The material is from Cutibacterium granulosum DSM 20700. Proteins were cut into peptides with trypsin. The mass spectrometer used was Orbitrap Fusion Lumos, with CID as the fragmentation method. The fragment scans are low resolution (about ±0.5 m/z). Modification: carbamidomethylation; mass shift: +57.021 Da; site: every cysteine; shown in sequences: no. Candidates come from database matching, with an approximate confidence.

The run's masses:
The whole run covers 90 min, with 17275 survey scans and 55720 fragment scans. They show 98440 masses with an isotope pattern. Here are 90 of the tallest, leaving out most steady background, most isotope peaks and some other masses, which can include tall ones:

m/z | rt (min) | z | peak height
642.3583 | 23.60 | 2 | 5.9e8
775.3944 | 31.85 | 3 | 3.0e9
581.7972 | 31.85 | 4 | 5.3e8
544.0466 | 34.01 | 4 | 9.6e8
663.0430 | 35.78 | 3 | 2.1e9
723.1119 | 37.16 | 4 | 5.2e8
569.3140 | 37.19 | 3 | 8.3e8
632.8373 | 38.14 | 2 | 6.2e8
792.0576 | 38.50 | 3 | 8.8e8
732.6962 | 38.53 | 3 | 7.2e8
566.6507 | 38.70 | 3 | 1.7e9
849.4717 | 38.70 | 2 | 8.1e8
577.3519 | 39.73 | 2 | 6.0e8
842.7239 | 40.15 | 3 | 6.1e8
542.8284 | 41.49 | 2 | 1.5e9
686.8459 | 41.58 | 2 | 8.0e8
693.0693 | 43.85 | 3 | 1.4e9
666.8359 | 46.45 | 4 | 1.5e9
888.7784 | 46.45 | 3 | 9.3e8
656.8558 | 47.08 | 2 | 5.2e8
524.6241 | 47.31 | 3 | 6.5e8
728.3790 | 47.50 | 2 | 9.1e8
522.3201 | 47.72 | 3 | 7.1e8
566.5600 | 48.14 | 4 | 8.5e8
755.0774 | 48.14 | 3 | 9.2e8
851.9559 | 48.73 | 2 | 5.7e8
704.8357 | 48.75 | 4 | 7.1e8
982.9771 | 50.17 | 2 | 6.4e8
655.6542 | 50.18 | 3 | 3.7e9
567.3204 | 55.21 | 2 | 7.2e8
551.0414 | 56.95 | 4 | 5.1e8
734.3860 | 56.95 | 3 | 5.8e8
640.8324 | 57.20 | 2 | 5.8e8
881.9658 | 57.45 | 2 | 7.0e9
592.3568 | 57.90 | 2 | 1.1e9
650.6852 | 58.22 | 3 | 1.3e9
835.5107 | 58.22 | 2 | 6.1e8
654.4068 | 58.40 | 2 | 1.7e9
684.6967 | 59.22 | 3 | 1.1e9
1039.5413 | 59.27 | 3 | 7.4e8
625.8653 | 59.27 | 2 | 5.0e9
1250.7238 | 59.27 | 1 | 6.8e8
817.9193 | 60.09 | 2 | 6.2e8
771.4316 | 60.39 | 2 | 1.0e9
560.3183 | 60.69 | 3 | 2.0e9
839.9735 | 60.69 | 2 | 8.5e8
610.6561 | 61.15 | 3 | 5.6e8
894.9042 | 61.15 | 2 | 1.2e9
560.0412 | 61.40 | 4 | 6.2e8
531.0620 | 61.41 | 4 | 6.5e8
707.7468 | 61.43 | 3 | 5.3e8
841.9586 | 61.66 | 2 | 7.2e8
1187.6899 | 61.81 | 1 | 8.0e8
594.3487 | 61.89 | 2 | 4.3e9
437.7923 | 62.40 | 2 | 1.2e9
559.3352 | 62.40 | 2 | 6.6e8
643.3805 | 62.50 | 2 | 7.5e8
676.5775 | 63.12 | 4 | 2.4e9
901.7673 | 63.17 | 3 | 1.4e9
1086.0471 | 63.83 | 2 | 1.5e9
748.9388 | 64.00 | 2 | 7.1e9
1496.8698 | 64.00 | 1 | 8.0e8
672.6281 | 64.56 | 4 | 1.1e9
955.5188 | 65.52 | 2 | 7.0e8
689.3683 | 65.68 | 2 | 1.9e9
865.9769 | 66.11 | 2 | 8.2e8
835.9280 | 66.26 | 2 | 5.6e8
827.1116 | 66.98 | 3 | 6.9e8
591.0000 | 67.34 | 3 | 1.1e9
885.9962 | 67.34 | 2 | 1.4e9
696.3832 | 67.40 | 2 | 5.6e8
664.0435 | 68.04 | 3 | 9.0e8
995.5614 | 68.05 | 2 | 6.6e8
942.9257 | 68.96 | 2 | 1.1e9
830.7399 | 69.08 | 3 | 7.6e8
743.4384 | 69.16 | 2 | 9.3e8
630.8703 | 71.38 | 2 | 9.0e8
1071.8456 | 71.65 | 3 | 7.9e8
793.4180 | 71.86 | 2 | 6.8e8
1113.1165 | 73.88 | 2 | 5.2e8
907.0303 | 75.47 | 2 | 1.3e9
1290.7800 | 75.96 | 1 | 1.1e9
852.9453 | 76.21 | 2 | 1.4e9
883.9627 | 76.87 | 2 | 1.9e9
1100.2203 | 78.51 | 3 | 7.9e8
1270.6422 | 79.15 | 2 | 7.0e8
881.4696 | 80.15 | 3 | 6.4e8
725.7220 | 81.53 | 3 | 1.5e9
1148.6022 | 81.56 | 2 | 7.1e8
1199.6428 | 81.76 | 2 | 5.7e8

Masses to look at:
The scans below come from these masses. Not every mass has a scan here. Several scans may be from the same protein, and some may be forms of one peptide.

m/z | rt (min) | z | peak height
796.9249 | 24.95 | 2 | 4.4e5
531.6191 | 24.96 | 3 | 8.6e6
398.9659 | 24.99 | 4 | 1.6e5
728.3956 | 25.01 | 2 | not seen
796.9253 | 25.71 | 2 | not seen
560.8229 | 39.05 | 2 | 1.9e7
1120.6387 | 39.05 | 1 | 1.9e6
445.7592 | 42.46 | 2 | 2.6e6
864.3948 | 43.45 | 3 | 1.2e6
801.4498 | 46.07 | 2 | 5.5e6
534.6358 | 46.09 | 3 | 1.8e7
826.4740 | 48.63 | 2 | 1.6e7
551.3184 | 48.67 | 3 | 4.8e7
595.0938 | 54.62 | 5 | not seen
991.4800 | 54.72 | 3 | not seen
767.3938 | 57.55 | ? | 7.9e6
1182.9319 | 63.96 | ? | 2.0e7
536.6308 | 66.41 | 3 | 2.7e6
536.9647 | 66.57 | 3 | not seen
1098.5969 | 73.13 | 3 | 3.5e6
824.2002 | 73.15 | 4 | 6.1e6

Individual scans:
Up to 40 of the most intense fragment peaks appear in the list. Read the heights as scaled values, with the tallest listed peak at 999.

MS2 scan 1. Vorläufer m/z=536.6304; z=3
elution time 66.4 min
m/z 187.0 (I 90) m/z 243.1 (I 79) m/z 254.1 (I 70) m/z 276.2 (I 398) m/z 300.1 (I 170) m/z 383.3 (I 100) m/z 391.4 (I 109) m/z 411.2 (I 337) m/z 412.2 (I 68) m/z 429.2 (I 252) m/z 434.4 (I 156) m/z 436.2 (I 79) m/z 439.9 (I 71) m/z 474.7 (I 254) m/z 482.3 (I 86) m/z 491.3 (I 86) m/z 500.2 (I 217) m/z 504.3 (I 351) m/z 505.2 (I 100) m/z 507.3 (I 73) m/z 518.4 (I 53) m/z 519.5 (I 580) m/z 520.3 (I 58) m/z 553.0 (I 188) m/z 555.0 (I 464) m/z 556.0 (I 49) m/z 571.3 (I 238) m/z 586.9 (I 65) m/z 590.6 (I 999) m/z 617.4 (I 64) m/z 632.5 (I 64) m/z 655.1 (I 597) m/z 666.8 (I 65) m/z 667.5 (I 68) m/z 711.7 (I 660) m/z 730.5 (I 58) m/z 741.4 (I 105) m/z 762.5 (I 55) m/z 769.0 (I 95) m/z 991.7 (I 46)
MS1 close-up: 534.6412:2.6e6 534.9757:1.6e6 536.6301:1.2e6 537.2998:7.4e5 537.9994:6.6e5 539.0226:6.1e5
Hits: {"ADLEAAGLHLLLDTR": "firm"}
Source protein: CoA-disulfide reductase (L860_12635, A0A9X5LRM2)
Fragment matches:
mz,ion
590.6,y11^2
711.7,y13^2
655.1,y12^2
519.5,y9^2
555.0,y10^2
276.2,y2
504.3,y4
411.2,b4-H2O
474.7,y13^3
429.2,b4
571.3,b6
500.2,b5
553.0,b11^2
300.1,b3
434.4,y7^2
391.4,y3
741.4,b8
505.2,y4 M+1
769.0,y14^2
187.0,b2
439.9,b9^2
412.2,b4-H2O M+1
666.8,b13^2
617.4,y5
730.5,y6
991.7,b10

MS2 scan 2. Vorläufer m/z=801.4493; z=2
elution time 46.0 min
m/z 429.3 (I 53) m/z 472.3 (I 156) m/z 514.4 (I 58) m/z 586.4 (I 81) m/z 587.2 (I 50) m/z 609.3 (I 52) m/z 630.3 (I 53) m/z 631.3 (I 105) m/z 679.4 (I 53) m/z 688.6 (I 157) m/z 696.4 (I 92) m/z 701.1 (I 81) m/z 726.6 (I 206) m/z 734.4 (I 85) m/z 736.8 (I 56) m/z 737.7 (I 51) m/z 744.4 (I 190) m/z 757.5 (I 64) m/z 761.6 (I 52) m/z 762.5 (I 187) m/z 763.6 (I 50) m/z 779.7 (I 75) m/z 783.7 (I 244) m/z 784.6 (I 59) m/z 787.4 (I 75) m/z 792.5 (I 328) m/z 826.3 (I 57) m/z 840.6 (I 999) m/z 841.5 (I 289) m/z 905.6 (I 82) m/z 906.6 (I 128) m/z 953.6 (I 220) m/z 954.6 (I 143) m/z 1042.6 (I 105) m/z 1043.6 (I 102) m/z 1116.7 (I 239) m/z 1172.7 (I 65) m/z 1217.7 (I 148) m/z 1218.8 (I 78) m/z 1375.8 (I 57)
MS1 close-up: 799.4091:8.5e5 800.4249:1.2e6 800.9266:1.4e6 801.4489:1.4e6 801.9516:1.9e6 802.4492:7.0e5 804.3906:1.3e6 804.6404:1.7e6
Hits: {"LLGTTYLPLGTTSHK": "firm"}
Source protein: CoA-disulfide reductase (L860_12635, A0A9X5LRM2)
Fragment matches:
mz,ion
840.6,y8
792.5,precursor-H2O^2
841.5,y8 M+1
1116.7,y10
953.6,y9
762.5,b7
688.6,y13^2
472.3,y4
1217.7,y11
631.3,b6-H2O
1218.8,y11 M+1
1375.8,y13
630.3,y6
679.4,y13-H2O^2
609.3,y11^2
763.6,b7 M+1

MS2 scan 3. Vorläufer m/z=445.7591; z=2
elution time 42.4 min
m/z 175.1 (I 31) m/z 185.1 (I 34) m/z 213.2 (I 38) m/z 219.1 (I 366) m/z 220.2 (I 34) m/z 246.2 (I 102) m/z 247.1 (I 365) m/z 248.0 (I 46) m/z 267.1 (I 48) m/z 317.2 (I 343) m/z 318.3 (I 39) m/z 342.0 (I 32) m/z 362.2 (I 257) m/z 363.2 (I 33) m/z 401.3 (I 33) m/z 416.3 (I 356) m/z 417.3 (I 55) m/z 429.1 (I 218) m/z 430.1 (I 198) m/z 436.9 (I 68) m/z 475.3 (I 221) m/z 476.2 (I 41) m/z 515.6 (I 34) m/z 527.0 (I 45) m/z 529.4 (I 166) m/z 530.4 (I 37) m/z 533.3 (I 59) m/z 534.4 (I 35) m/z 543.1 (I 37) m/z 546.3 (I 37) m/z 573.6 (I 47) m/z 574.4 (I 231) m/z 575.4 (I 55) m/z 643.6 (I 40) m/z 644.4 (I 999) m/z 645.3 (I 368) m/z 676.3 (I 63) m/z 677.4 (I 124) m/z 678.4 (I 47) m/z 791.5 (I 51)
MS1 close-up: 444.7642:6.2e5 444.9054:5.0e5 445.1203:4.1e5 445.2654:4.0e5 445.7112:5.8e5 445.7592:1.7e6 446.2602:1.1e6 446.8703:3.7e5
Hits: {"VFDLVAAR": "firm"}
Source protein: CoA-disulfide reductase (L860_12635, A0A9X5LRM2)
Fragment matches:
mz,ion
644.4,y6
219.1,a2
247.1,b2
416.3,y4
317.2,y3
362.2,b3
574.4,b5
475.3,b4
529.4,y5
246.2,y2
436.9,precursor-H2O^2
575.4,b5 M+1
417.3,y4 M+1
791.5,y7
476.2,b4 M+1
546.3,a5
530.4,y5 M+1
363.2,b3 M+1
175.1,y1

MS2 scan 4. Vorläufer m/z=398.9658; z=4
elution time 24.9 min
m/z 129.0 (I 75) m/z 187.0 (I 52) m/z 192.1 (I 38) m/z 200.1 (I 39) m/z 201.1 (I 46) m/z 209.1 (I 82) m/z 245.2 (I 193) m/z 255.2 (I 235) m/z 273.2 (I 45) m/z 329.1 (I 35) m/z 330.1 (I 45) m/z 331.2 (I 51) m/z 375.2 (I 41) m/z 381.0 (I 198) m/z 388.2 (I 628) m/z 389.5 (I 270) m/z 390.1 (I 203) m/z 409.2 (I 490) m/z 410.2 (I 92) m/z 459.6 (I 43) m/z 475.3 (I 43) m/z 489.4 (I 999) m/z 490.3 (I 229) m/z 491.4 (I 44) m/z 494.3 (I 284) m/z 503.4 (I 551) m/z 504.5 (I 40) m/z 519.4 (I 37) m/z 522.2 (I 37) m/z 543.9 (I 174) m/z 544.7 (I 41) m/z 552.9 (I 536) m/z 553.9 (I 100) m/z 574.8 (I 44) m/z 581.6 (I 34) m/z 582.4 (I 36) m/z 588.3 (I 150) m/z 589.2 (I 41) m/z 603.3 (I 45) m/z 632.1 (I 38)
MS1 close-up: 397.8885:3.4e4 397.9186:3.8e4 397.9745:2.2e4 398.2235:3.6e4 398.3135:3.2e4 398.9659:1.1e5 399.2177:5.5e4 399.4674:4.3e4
Hits: {"HGVDIHTGTSVTGIAK": "firm"}
Source protein: CoA-disulfide reductase (L860_12635, A0A9X5LRM2)
Fragment matches:
mz,ion
489.4,y5
388.2,y4
503.4,b10^2
552.9,b11^2
409.2,b4 or b8^2
494.3,b10-H2O^2 or a5
490.3,y5 M+1
381.0,b7^2
245.2,y5^2
543.9,b11-H2O^2
588.3,y6
331.2,y3
201.1,y2-NH3
603.3,b12^2
589.2,y6 M+1
200.1,y2-H2O
522.2,b5

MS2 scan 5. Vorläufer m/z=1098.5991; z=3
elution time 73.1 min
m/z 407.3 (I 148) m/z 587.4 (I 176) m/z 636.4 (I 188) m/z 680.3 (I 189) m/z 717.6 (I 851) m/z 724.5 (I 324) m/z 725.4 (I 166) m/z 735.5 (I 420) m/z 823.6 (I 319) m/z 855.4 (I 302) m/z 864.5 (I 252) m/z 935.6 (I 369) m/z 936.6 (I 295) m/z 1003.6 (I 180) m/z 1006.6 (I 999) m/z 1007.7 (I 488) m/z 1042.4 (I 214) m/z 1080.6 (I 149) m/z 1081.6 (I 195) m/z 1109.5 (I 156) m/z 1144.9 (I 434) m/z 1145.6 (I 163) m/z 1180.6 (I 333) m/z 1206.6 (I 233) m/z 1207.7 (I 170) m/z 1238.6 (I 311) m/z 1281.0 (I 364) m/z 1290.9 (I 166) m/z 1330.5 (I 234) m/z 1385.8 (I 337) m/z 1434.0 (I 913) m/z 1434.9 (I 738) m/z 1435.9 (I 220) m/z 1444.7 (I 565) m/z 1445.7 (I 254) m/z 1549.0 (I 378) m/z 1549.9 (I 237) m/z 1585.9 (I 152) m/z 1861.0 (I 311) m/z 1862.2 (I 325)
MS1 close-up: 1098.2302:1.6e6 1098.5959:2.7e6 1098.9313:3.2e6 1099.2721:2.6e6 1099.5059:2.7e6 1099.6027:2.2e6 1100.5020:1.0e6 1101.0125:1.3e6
Hits: {"GIHVTQVEAAPEVLSTLDPELGTLVHAELVR": "good"}
Source protein: CoA-disulfide reductase (L860_12635, A0A9X5LRM2)
Fragment matches:
mz,ion
1006.6,b10
1434.0,y13
717.6,y13^2
1434.9,y13 M+1
1444.7,y27^2 or b14
1007.7,b10 M+1
1144.9,y21^2
735.5,b7
1549.0,y14
935.6,b9
1180.6,y22^2
1862.2,b18 M+1
724.5,y6
823.6,y7
1861.0,b18
936.6,y8
864.5,b8
1549.9,y14 M+1
1206.6,y23-H2O^2
636.4,b6
587.4,y5
725.4,y6 M+1
407.3,b4

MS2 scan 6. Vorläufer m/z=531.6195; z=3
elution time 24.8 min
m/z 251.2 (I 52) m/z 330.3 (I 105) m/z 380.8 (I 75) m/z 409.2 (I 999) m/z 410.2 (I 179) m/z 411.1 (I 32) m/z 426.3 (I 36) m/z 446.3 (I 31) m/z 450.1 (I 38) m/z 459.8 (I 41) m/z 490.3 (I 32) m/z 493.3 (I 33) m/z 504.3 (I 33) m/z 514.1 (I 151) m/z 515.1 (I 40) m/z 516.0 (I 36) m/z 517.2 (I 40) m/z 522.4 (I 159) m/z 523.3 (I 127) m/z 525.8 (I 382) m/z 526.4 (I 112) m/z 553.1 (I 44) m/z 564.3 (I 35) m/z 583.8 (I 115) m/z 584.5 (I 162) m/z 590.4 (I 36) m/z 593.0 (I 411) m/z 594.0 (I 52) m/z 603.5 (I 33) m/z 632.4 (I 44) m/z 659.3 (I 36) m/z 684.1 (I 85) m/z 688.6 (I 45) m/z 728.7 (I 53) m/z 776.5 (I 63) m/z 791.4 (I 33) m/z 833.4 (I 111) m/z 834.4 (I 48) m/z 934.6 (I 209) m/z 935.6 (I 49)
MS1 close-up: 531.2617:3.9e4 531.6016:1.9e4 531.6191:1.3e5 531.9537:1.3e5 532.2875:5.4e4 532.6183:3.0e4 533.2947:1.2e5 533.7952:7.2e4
The same neutral mass as scan 4, at another charge and at about the same time. Recurring here: that scan's b5, b11^2 and b12^2.
Hits: {"HGVDIHTGTSVTGIAK": "firm"}
Source protein: CoA-disulfide reductase (L860_12635, A0A9X5LRM2)
Fragment matches:
mz,ion
409.2,b4 or b8^2
593.0,y12^2
525.8,precursor-H2O^3
934.6,y10
522.4,b5
583.8,y12-H2O^2
833.4,y9
330.3,b6^2
776.5,y8
935.6,y10 M+1
834.4,y9 M+1
688.6,b14^2
553.1,b11^2
659.3,b6
603.5,b12^2
504.3,b5-H2O

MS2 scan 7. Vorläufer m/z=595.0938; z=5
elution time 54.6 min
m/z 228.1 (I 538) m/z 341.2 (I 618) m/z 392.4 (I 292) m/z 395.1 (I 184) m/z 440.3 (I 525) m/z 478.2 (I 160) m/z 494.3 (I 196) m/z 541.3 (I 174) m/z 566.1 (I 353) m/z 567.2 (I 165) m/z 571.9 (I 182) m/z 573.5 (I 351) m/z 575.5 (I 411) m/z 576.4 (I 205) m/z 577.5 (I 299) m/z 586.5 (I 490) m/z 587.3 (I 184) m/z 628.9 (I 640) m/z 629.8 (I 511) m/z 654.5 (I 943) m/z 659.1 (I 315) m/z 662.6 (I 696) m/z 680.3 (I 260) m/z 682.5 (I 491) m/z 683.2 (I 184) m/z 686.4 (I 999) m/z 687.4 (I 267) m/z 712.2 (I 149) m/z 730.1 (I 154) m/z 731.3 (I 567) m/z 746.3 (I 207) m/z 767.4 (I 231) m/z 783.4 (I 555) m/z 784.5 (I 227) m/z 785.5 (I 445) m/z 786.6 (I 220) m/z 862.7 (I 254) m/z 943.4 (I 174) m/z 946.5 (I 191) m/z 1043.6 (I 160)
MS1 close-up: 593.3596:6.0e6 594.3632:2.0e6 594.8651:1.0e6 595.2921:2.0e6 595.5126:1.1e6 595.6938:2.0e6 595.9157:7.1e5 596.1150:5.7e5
Hits: {"GAVLVDETMATGLPHVWAAGDCVATHHR": "good"}
Source protein: CoA-disulfide reductase (L860_12635, A0A9X5LRM2)
Fragment matches:
mz,ion
686.4,y19^3
662.6,y18^3
628.9,y17^3
341.2,b4
228.1,b3
440.3,b5
785.5,b8
767.4,b8-H2O
786.6,b8 M+1
730.1,y20^3

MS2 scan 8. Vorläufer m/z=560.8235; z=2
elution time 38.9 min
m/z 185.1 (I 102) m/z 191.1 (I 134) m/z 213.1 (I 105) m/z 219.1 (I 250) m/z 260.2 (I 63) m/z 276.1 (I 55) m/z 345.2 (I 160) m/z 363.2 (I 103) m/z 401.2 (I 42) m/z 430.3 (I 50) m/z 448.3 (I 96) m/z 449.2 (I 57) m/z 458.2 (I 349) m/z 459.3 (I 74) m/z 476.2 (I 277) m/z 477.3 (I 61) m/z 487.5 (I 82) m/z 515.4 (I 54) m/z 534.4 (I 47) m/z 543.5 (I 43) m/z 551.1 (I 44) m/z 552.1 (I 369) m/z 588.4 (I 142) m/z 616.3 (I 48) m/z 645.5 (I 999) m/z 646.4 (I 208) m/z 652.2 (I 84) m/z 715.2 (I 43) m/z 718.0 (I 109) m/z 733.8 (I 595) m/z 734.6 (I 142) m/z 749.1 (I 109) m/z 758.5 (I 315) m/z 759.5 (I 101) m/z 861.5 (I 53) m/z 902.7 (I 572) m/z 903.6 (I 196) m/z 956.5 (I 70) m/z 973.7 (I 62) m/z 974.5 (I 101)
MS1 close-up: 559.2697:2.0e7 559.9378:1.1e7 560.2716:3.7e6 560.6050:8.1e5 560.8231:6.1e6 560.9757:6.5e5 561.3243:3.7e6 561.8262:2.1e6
Hits: {"FAGSIGTQVLK": "firm"}
Source protein: CoA-disulfide reductase (L860_12635, A0A9X5LRM2)
Fragment matches:
mz,ion
645.5,y6
902.7,y9
552.1,precursor-H2O^2
458.2,b5-H2O
758.5,y7
476.2,b5
219.1,b2
646.4,y6 M+1
903.6,y9 M+1
345.2,b4-H2O
588.4,y5
191.1,a2
363.2,b4
974.5,b10
759.5,y7 M+1
448.3,a5
487.5,y4 or y10^2
260.2,y2
973.7,y10
477.3,b5 M+1
276.1,b3
515.4,b6-H2O
861.5,b9
616.3,b7-H2O

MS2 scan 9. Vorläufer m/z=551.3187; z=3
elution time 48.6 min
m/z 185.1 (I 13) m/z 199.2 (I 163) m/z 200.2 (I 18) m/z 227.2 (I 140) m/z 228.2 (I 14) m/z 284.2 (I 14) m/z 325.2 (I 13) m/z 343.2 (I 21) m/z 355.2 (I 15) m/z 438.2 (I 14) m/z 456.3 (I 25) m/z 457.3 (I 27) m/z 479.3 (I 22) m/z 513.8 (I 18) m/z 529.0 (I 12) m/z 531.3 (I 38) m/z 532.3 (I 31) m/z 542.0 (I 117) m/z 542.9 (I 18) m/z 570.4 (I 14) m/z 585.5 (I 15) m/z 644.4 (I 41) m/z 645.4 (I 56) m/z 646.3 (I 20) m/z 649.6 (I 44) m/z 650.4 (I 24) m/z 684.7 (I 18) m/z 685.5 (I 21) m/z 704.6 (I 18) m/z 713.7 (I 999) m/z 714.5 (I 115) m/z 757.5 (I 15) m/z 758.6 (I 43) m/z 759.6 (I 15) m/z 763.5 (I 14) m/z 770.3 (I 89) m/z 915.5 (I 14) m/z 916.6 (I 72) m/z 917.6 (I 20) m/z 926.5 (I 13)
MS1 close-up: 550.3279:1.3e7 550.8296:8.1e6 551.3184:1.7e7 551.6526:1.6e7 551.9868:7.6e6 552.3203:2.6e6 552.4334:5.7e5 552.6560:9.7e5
Hits: {"LLGAQLVGHLTTETAK": "firm"}
Source protein: CoA-disulfide reductase (L860_12635, A0A9X5LRM2)
Fragment matches:
mz,ion
713.7,y14^2
199.2,a2
227.2,b2
770.3,y15^2
649.6,y12^2
531.3,y5-H2O
479.3,y9^2

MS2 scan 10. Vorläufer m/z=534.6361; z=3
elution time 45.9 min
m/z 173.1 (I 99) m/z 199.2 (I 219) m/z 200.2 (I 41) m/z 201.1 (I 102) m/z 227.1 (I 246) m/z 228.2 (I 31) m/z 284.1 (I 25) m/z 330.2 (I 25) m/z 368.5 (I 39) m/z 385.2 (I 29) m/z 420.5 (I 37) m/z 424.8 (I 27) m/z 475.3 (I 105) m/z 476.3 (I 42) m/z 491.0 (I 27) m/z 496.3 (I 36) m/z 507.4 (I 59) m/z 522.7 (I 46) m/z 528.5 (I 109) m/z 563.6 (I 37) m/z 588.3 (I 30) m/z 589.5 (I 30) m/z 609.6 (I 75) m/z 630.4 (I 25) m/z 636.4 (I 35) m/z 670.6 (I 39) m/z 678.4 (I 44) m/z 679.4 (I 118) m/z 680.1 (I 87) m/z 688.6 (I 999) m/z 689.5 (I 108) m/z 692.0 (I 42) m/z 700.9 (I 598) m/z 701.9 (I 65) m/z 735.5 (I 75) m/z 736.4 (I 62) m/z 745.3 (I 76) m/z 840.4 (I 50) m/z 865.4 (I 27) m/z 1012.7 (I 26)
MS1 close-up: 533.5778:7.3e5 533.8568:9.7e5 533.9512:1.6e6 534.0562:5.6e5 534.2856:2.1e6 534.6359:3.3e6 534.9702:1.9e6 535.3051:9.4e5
Same neutral mass as scan 2, at another charge and at about the same time. Recurring here: that scan's y6, y8, y11^2 and y13^2.
Hits: {"LLGTTYLPLGTTSHK": "good"}
Source protein: CoA-disulfide reductase (L860_12635, A0A9X5LRM2)
Fragment matches:
mz,ion
688.6,y13^2
227.1,b2
199.2,a2
679.4,y13-H2O^2
609.6,y11^2
840.4,y8
385.2,b4
630.4,y6

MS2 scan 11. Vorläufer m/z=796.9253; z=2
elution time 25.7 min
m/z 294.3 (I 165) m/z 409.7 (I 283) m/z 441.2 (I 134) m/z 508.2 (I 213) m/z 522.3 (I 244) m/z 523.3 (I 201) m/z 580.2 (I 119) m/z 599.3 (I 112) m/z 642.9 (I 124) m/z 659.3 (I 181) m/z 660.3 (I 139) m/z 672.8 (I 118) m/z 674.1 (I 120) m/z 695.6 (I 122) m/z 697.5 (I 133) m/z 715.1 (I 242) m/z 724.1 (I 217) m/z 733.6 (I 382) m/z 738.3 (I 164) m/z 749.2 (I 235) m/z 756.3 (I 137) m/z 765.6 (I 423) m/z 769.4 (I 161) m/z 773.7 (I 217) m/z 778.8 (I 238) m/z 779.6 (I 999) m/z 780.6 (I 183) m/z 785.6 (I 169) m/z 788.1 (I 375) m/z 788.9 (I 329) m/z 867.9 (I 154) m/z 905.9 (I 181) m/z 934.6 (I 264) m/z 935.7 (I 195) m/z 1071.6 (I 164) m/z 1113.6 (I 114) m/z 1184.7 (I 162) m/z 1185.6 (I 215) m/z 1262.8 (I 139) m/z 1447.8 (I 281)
Same neutral mass as scan 6, in a different charge state. Recurring here: scan 6's b5, b6 and y10.
Hits: {"HGVDIHTGTSVTGIAK": "good"}
Source protein: CoA-disulfide reductase (L860_12635, A0A9X5LRM2)
Fragment matches:
mz,ion
788.1,precursor-H2O^2
934.6,y10
522.3,b5
724.1,b15^2
935.7,y10 M+1
659.3,b6
294.3,b3
1071.6,y11
1184.7,y12

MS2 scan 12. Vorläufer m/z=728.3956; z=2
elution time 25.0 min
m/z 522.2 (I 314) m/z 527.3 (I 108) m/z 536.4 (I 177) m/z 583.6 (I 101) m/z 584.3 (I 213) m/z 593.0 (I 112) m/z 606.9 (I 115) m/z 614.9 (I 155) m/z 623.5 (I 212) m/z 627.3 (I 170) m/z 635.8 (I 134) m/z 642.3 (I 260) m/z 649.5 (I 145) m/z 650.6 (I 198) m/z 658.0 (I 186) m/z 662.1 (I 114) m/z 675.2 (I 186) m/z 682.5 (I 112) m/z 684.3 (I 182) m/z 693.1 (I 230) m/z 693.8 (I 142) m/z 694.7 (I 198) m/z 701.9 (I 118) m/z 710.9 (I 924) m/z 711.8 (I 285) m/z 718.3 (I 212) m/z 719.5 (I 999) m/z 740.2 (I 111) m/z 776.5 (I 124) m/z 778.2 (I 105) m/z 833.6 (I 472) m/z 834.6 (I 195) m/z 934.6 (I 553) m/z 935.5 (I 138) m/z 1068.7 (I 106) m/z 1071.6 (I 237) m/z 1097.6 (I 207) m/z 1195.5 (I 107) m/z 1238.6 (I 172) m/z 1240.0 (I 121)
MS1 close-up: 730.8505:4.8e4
Compared with scan 11, this peptide measures about 137.06 Da lighter. Shared peaks include scan 11's y10 and y11. Moved by the same mass: that scan's b6 to 522.2 (b5 here).
Hits: {"GVDIHTGTSVTGIAK": "firm"}
Source protein: CoA-disulfide reductase (L860_12635, A0A9X5LRM2)
Fragment matches:
mz,ion
719.5,precursor-H2O^2
934.6,y10
833.6,y9
522.2,b5
1071.6,y11
623.5,b6
650.6,y13^2
834.6,y9 M+1
675.2,y7
536.4,y11^2
1238.6,b13
935.5,y10 M+1
776.5,y8
593.0,y12^2
1068.7,b11

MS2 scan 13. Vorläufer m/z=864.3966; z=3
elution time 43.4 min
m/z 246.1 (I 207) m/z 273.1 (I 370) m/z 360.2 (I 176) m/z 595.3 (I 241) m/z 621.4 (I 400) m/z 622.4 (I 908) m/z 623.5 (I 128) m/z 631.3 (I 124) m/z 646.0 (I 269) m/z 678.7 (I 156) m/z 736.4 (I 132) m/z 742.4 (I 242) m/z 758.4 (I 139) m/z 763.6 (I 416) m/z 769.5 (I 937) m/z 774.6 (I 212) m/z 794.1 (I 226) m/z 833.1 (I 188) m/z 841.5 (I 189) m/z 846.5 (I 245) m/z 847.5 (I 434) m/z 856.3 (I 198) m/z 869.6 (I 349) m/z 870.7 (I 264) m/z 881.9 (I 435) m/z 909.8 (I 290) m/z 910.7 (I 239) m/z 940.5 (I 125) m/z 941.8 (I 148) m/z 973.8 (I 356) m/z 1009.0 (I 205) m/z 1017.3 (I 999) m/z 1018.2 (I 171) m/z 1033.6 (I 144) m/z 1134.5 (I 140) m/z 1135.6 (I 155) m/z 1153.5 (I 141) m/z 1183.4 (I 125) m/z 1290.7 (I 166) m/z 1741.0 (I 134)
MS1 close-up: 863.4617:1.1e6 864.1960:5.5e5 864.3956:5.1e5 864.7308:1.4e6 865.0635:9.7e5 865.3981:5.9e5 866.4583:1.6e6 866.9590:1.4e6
Hits: unassigned

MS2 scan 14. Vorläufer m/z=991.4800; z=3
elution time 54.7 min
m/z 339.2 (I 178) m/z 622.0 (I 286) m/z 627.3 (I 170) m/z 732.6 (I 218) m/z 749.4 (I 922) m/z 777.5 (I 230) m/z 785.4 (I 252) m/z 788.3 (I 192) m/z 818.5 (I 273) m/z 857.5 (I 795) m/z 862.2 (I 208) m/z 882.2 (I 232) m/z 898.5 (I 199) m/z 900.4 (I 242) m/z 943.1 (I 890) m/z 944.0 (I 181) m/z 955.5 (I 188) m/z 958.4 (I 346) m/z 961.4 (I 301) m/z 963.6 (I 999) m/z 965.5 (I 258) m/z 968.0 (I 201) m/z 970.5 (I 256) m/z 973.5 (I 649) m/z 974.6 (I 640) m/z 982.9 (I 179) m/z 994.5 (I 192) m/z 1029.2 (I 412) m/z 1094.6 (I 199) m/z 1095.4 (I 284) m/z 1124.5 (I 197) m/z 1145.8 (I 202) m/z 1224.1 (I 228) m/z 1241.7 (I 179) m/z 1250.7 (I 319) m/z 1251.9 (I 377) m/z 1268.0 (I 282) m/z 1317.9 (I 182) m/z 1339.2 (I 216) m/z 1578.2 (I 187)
Hits: {"GAVLVDETMATGLPHVWAAGDCVATHHR[Deamidated]": "speculative"}
Source protein: CoA-disulfide reductase (L860_12635, A0A9X5LRM2), if the peptide is right
Fragment matches:
mz,ion
943.1,y17^2
1029.2,y19^2
785.4,b8
898.5,b9-H2O
1094.6,y20^2
1124.5,y10

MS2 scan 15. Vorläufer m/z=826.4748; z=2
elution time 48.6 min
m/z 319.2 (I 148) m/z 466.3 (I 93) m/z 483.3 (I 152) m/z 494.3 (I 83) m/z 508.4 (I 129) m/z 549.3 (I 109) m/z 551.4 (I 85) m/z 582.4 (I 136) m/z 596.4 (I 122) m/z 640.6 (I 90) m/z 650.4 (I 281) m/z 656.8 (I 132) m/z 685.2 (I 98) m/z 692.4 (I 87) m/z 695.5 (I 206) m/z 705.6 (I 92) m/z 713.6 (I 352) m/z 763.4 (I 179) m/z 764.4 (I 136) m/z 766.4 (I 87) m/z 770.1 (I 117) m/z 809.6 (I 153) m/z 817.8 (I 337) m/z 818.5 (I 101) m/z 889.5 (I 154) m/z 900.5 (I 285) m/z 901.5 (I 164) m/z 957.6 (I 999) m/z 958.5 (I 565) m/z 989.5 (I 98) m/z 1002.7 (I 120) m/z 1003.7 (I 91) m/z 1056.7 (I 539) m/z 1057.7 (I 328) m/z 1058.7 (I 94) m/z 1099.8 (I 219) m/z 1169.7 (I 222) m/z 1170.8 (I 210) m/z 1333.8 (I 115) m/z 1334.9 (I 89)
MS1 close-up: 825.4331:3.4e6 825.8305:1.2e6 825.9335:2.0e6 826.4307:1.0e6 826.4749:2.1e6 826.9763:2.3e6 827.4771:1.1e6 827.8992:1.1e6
Hits: {"LLGAQLVGHLTTETAK": "firm"}
Source protein: CoA-disulfide reductase (L860_12635, A0A9X5LRM2)
Fragment matches:
mz,ion
957.6,y9
958.5,y9 M+1
1056.7,y10
713.6,y14^2
817.8,precursor-H2O^2
1057.7,y10 M+1
900.5,y8
650.4,y6
1169.7,y11
695.5,b7
763.4,y7
901.5,y8 M+1
889.5,b9
483.3,b5
319.2,y3
596.4,b6
1002.7,b10
770.1,y15^2
1333.8,b13
549.3,y5
466.3,b5-NH3
1003.7,b10 M+1
640.6,y12-H2O^2
1334.9,b13 M+1

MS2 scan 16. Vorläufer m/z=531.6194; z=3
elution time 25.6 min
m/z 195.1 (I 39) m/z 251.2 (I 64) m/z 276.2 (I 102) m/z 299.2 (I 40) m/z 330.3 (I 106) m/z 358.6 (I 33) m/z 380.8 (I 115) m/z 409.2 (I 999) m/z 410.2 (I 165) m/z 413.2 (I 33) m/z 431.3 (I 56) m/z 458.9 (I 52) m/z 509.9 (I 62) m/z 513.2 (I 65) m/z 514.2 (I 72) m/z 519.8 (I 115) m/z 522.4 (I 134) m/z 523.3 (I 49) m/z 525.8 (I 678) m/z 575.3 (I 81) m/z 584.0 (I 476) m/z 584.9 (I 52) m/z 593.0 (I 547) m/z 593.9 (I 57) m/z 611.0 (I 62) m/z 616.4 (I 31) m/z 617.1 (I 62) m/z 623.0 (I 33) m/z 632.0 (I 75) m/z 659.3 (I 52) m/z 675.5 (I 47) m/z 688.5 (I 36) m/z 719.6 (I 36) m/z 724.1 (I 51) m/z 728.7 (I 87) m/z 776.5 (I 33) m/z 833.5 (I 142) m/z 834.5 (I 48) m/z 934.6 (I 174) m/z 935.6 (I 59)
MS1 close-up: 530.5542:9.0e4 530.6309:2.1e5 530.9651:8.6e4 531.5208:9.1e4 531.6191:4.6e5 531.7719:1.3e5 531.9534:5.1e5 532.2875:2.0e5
The same precursor as scan 6. Recurring here: scan 6's b5, b6, b6^2, b14^2, y8, y9, y10 and y12^2.
Hits: {"HGVDIHTGTSVTGIAK": "firm"}
Source protein: CoA-disulfide reductase (L860_12635, A0A9X5LRM2)
Fragment matches:
mz,ion
409.2,b4 or b8^2
525.8,precursor-H2O^3
593.0,y12^2
584.0,y12-H2O^2
934.6,y10
833.5,y9
522.4,b5
380.8,b7^2
330.3,b6^2
276.2,b3-H2O
728.7,y15^2
632.0,b13^2
935.6,y10 M+1
659.3,b6
724.1,b15^2
523.3,b5 M+1
834.5,y9 M+1
675.5,y7
195.1,b2
688.5,b14^2
776.5,y8

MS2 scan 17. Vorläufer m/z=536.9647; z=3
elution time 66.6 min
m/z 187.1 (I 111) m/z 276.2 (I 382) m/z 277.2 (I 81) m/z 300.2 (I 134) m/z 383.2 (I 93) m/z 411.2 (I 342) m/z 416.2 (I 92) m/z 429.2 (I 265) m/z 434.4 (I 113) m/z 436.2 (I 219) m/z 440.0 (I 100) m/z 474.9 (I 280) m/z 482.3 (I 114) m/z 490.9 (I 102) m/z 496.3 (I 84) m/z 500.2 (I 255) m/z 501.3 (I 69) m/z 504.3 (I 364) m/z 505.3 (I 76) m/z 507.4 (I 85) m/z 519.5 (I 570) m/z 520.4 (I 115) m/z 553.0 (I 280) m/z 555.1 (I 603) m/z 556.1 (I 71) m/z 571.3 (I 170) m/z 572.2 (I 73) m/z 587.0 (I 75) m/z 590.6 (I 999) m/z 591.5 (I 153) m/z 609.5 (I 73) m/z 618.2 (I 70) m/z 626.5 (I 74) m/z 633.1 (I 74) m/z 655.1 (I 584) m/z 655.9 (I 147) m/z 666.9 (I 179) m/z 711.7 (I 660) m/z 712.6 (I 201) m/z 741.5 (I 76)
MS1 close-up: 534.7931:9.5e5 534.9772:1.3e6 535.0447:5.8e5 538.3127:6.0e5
Hits: {"ADLEAAGLHLLLDTR with an M+1 precursor": "firm"}
Source protein: CoA-disulfide reductase (L860_12635, A0A9X5LRM2)
Fragment matches:
mz,ion
590.6,y11^2
711.7,y13^2
555.1,y10^2
655.1,y12^2
519.5,y9^2
276.2,y2
504.3,y4
411.2,b4-H2O
474.9,y13^3
553.0,b11^2
429.2,b4
500.2,b5
666.9,b13^2
571.3,b6
300.2,b3
434.4,y7^2
187.1,b2
490.9,y8^2
440.0,b9^2
496.3,b10^2
505.3,y4 M+1
741.5,b8
609.5,b12^2
572.2,b6 M+1
501.3,b5 M+1

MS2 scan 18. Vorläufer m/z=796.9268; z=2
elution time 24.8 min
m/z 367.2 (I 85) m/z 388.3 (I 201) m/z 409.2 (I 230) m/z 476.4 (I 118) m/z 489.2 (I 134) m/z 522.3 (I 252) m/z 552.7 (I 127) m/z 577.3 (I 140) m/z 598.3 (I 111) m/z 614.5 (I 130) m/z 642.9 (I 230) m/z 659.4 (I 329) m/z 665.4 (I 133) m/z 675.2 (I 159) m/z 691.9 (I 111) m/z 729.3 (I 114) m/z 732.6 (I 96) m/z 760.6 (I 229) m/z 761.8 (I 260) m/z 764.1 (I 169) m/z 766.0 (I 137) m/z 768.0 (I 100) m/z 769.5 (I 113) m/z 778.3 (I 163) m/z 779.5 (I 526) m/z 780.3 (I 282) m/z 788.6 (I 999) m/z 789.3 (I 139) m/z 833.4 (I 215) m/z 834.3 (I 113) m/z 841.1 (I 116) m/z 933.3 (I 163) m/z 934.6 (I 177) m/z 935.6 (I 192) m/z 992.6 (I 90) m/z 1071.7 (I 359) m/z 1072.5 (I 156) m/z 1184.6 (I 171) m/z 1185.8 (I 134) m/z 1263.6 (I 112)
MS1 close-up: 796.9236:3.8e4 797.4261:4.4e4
The same neutral mass as scan 6, at another charge and at about the same time. Shared peaks include scan 6's b5, b6, y9 and y10.
Hits: {"HGVDIHTGTSVTGIAK": "good"}
Source protein: CoA-disulfide reductase (L860_12635, A0A9X5LRM2)
Fragment matches:
mz,ion
1071.7,y11
659.4,b6
522.3,b5
409.2,b4
760.6,b7
833.4,y9
388.3,y4
934.6,y10
1184.6,y12
1185.8,y12 M+1
489.2,y5
834.3,y9 M+1

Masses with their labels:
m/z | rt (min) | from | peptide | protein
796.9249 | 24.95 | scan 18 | HGVDIHTGTSVTGIAK | CoA-disulfide reductase (A0A9X5LRM2)
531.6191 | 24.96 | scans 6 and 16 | HGVDIHTGTSVTGIAK | CoA-disulfide reductase (A0A9X5LRM2)
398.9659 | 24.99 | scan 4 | HGVDIHTGTSVTGIAK | CoA-disulfide reductase (A0A9X5LRM2)
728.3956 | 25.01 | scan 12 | GVDIHTGTSVTGIAK | CoA-disulfide reductase (A0A9X5LRM2)
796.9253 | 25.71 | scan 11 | HGVDIHTGTSVTGIAK | CoA-disulfide reductase (A0A9X5LRM2)
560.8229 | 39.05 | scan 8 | FAGSIGTQVLK | CoA-disulfide reductase (A0A9X5LRM2)
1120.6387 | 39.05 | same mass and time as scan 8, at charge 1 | FAGSIGTQVLK | CoA-disulfide reductase (A0A9X5LRM2)
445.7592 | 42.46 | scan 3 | VFDLVAAR | CoA-disulfide reductase (A0A9X5LRM2)
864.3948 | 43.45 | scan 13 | not assigned | -
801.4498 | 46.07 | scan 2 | LLGTTYLPLGTTSHK | CoA-disulfide reductase (A0A9X5LRM2)
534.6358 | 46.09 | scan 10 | LLGTTYLPLGTTSHK | CoA-disulfide reductase (A0A9X5LRM2)
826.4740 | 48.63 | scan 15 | LLGAQLVGHLTTETAK | CoA-disulfide reductase (A0A9X5LRM2)
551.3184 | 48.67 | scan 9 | LLGAQLVGHLTTETAK | CoA-disulfide reductase (A0A9X5LRM2)
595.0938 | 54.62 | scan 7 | GAVLVDETMATGLPHVWAAGDCVATHHR | CoA-disulfide reductase (A0A9X5LRM2)
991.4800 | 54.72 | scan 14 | GAVLVDETMATGLPHVWAAGDCVATHHR[Deamidated] (only a guess) | CoA-disulfide reductase (A0A9X5LRM2), if the peptide is right
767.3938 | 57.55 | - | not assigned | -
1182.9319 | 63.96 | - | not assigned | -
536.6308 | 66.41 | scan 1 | ADLEAAGLHLLLDTR | CoA-disulfide reductase (A0A9X5LRM2)
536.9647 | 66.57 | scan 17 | ADLEAAGLHLLLDTR with an M+1 precursor | CoA-disulfide reductase (A0A9X5LRM2)
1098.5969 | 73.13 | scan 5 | GIHVTQVEAAPEVLSTLDPELGTLVHAELVR | CoA-disulfide reductase (A0A9X5LRM2)
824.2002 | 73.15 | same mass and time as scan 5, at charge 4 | GIHVTQVEAAPEVLSTLDPELGTLVHAELVR | CoA-disulfide reductase (A0A9X5LRM2)

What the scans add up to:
- Scans 1, 2, 3, 4, 5, 6, 7, 8, 9, 10, 11, 12, 15, 16, 17 and 18: 9 peptides of CoA-disulfide reductase (L860_12635, A0A9X5LRM2). These scans cover residues 64-78, 175-221, 269-311, 327-345 and 393-408 of its 464 residues. Scan 14 may belong here too.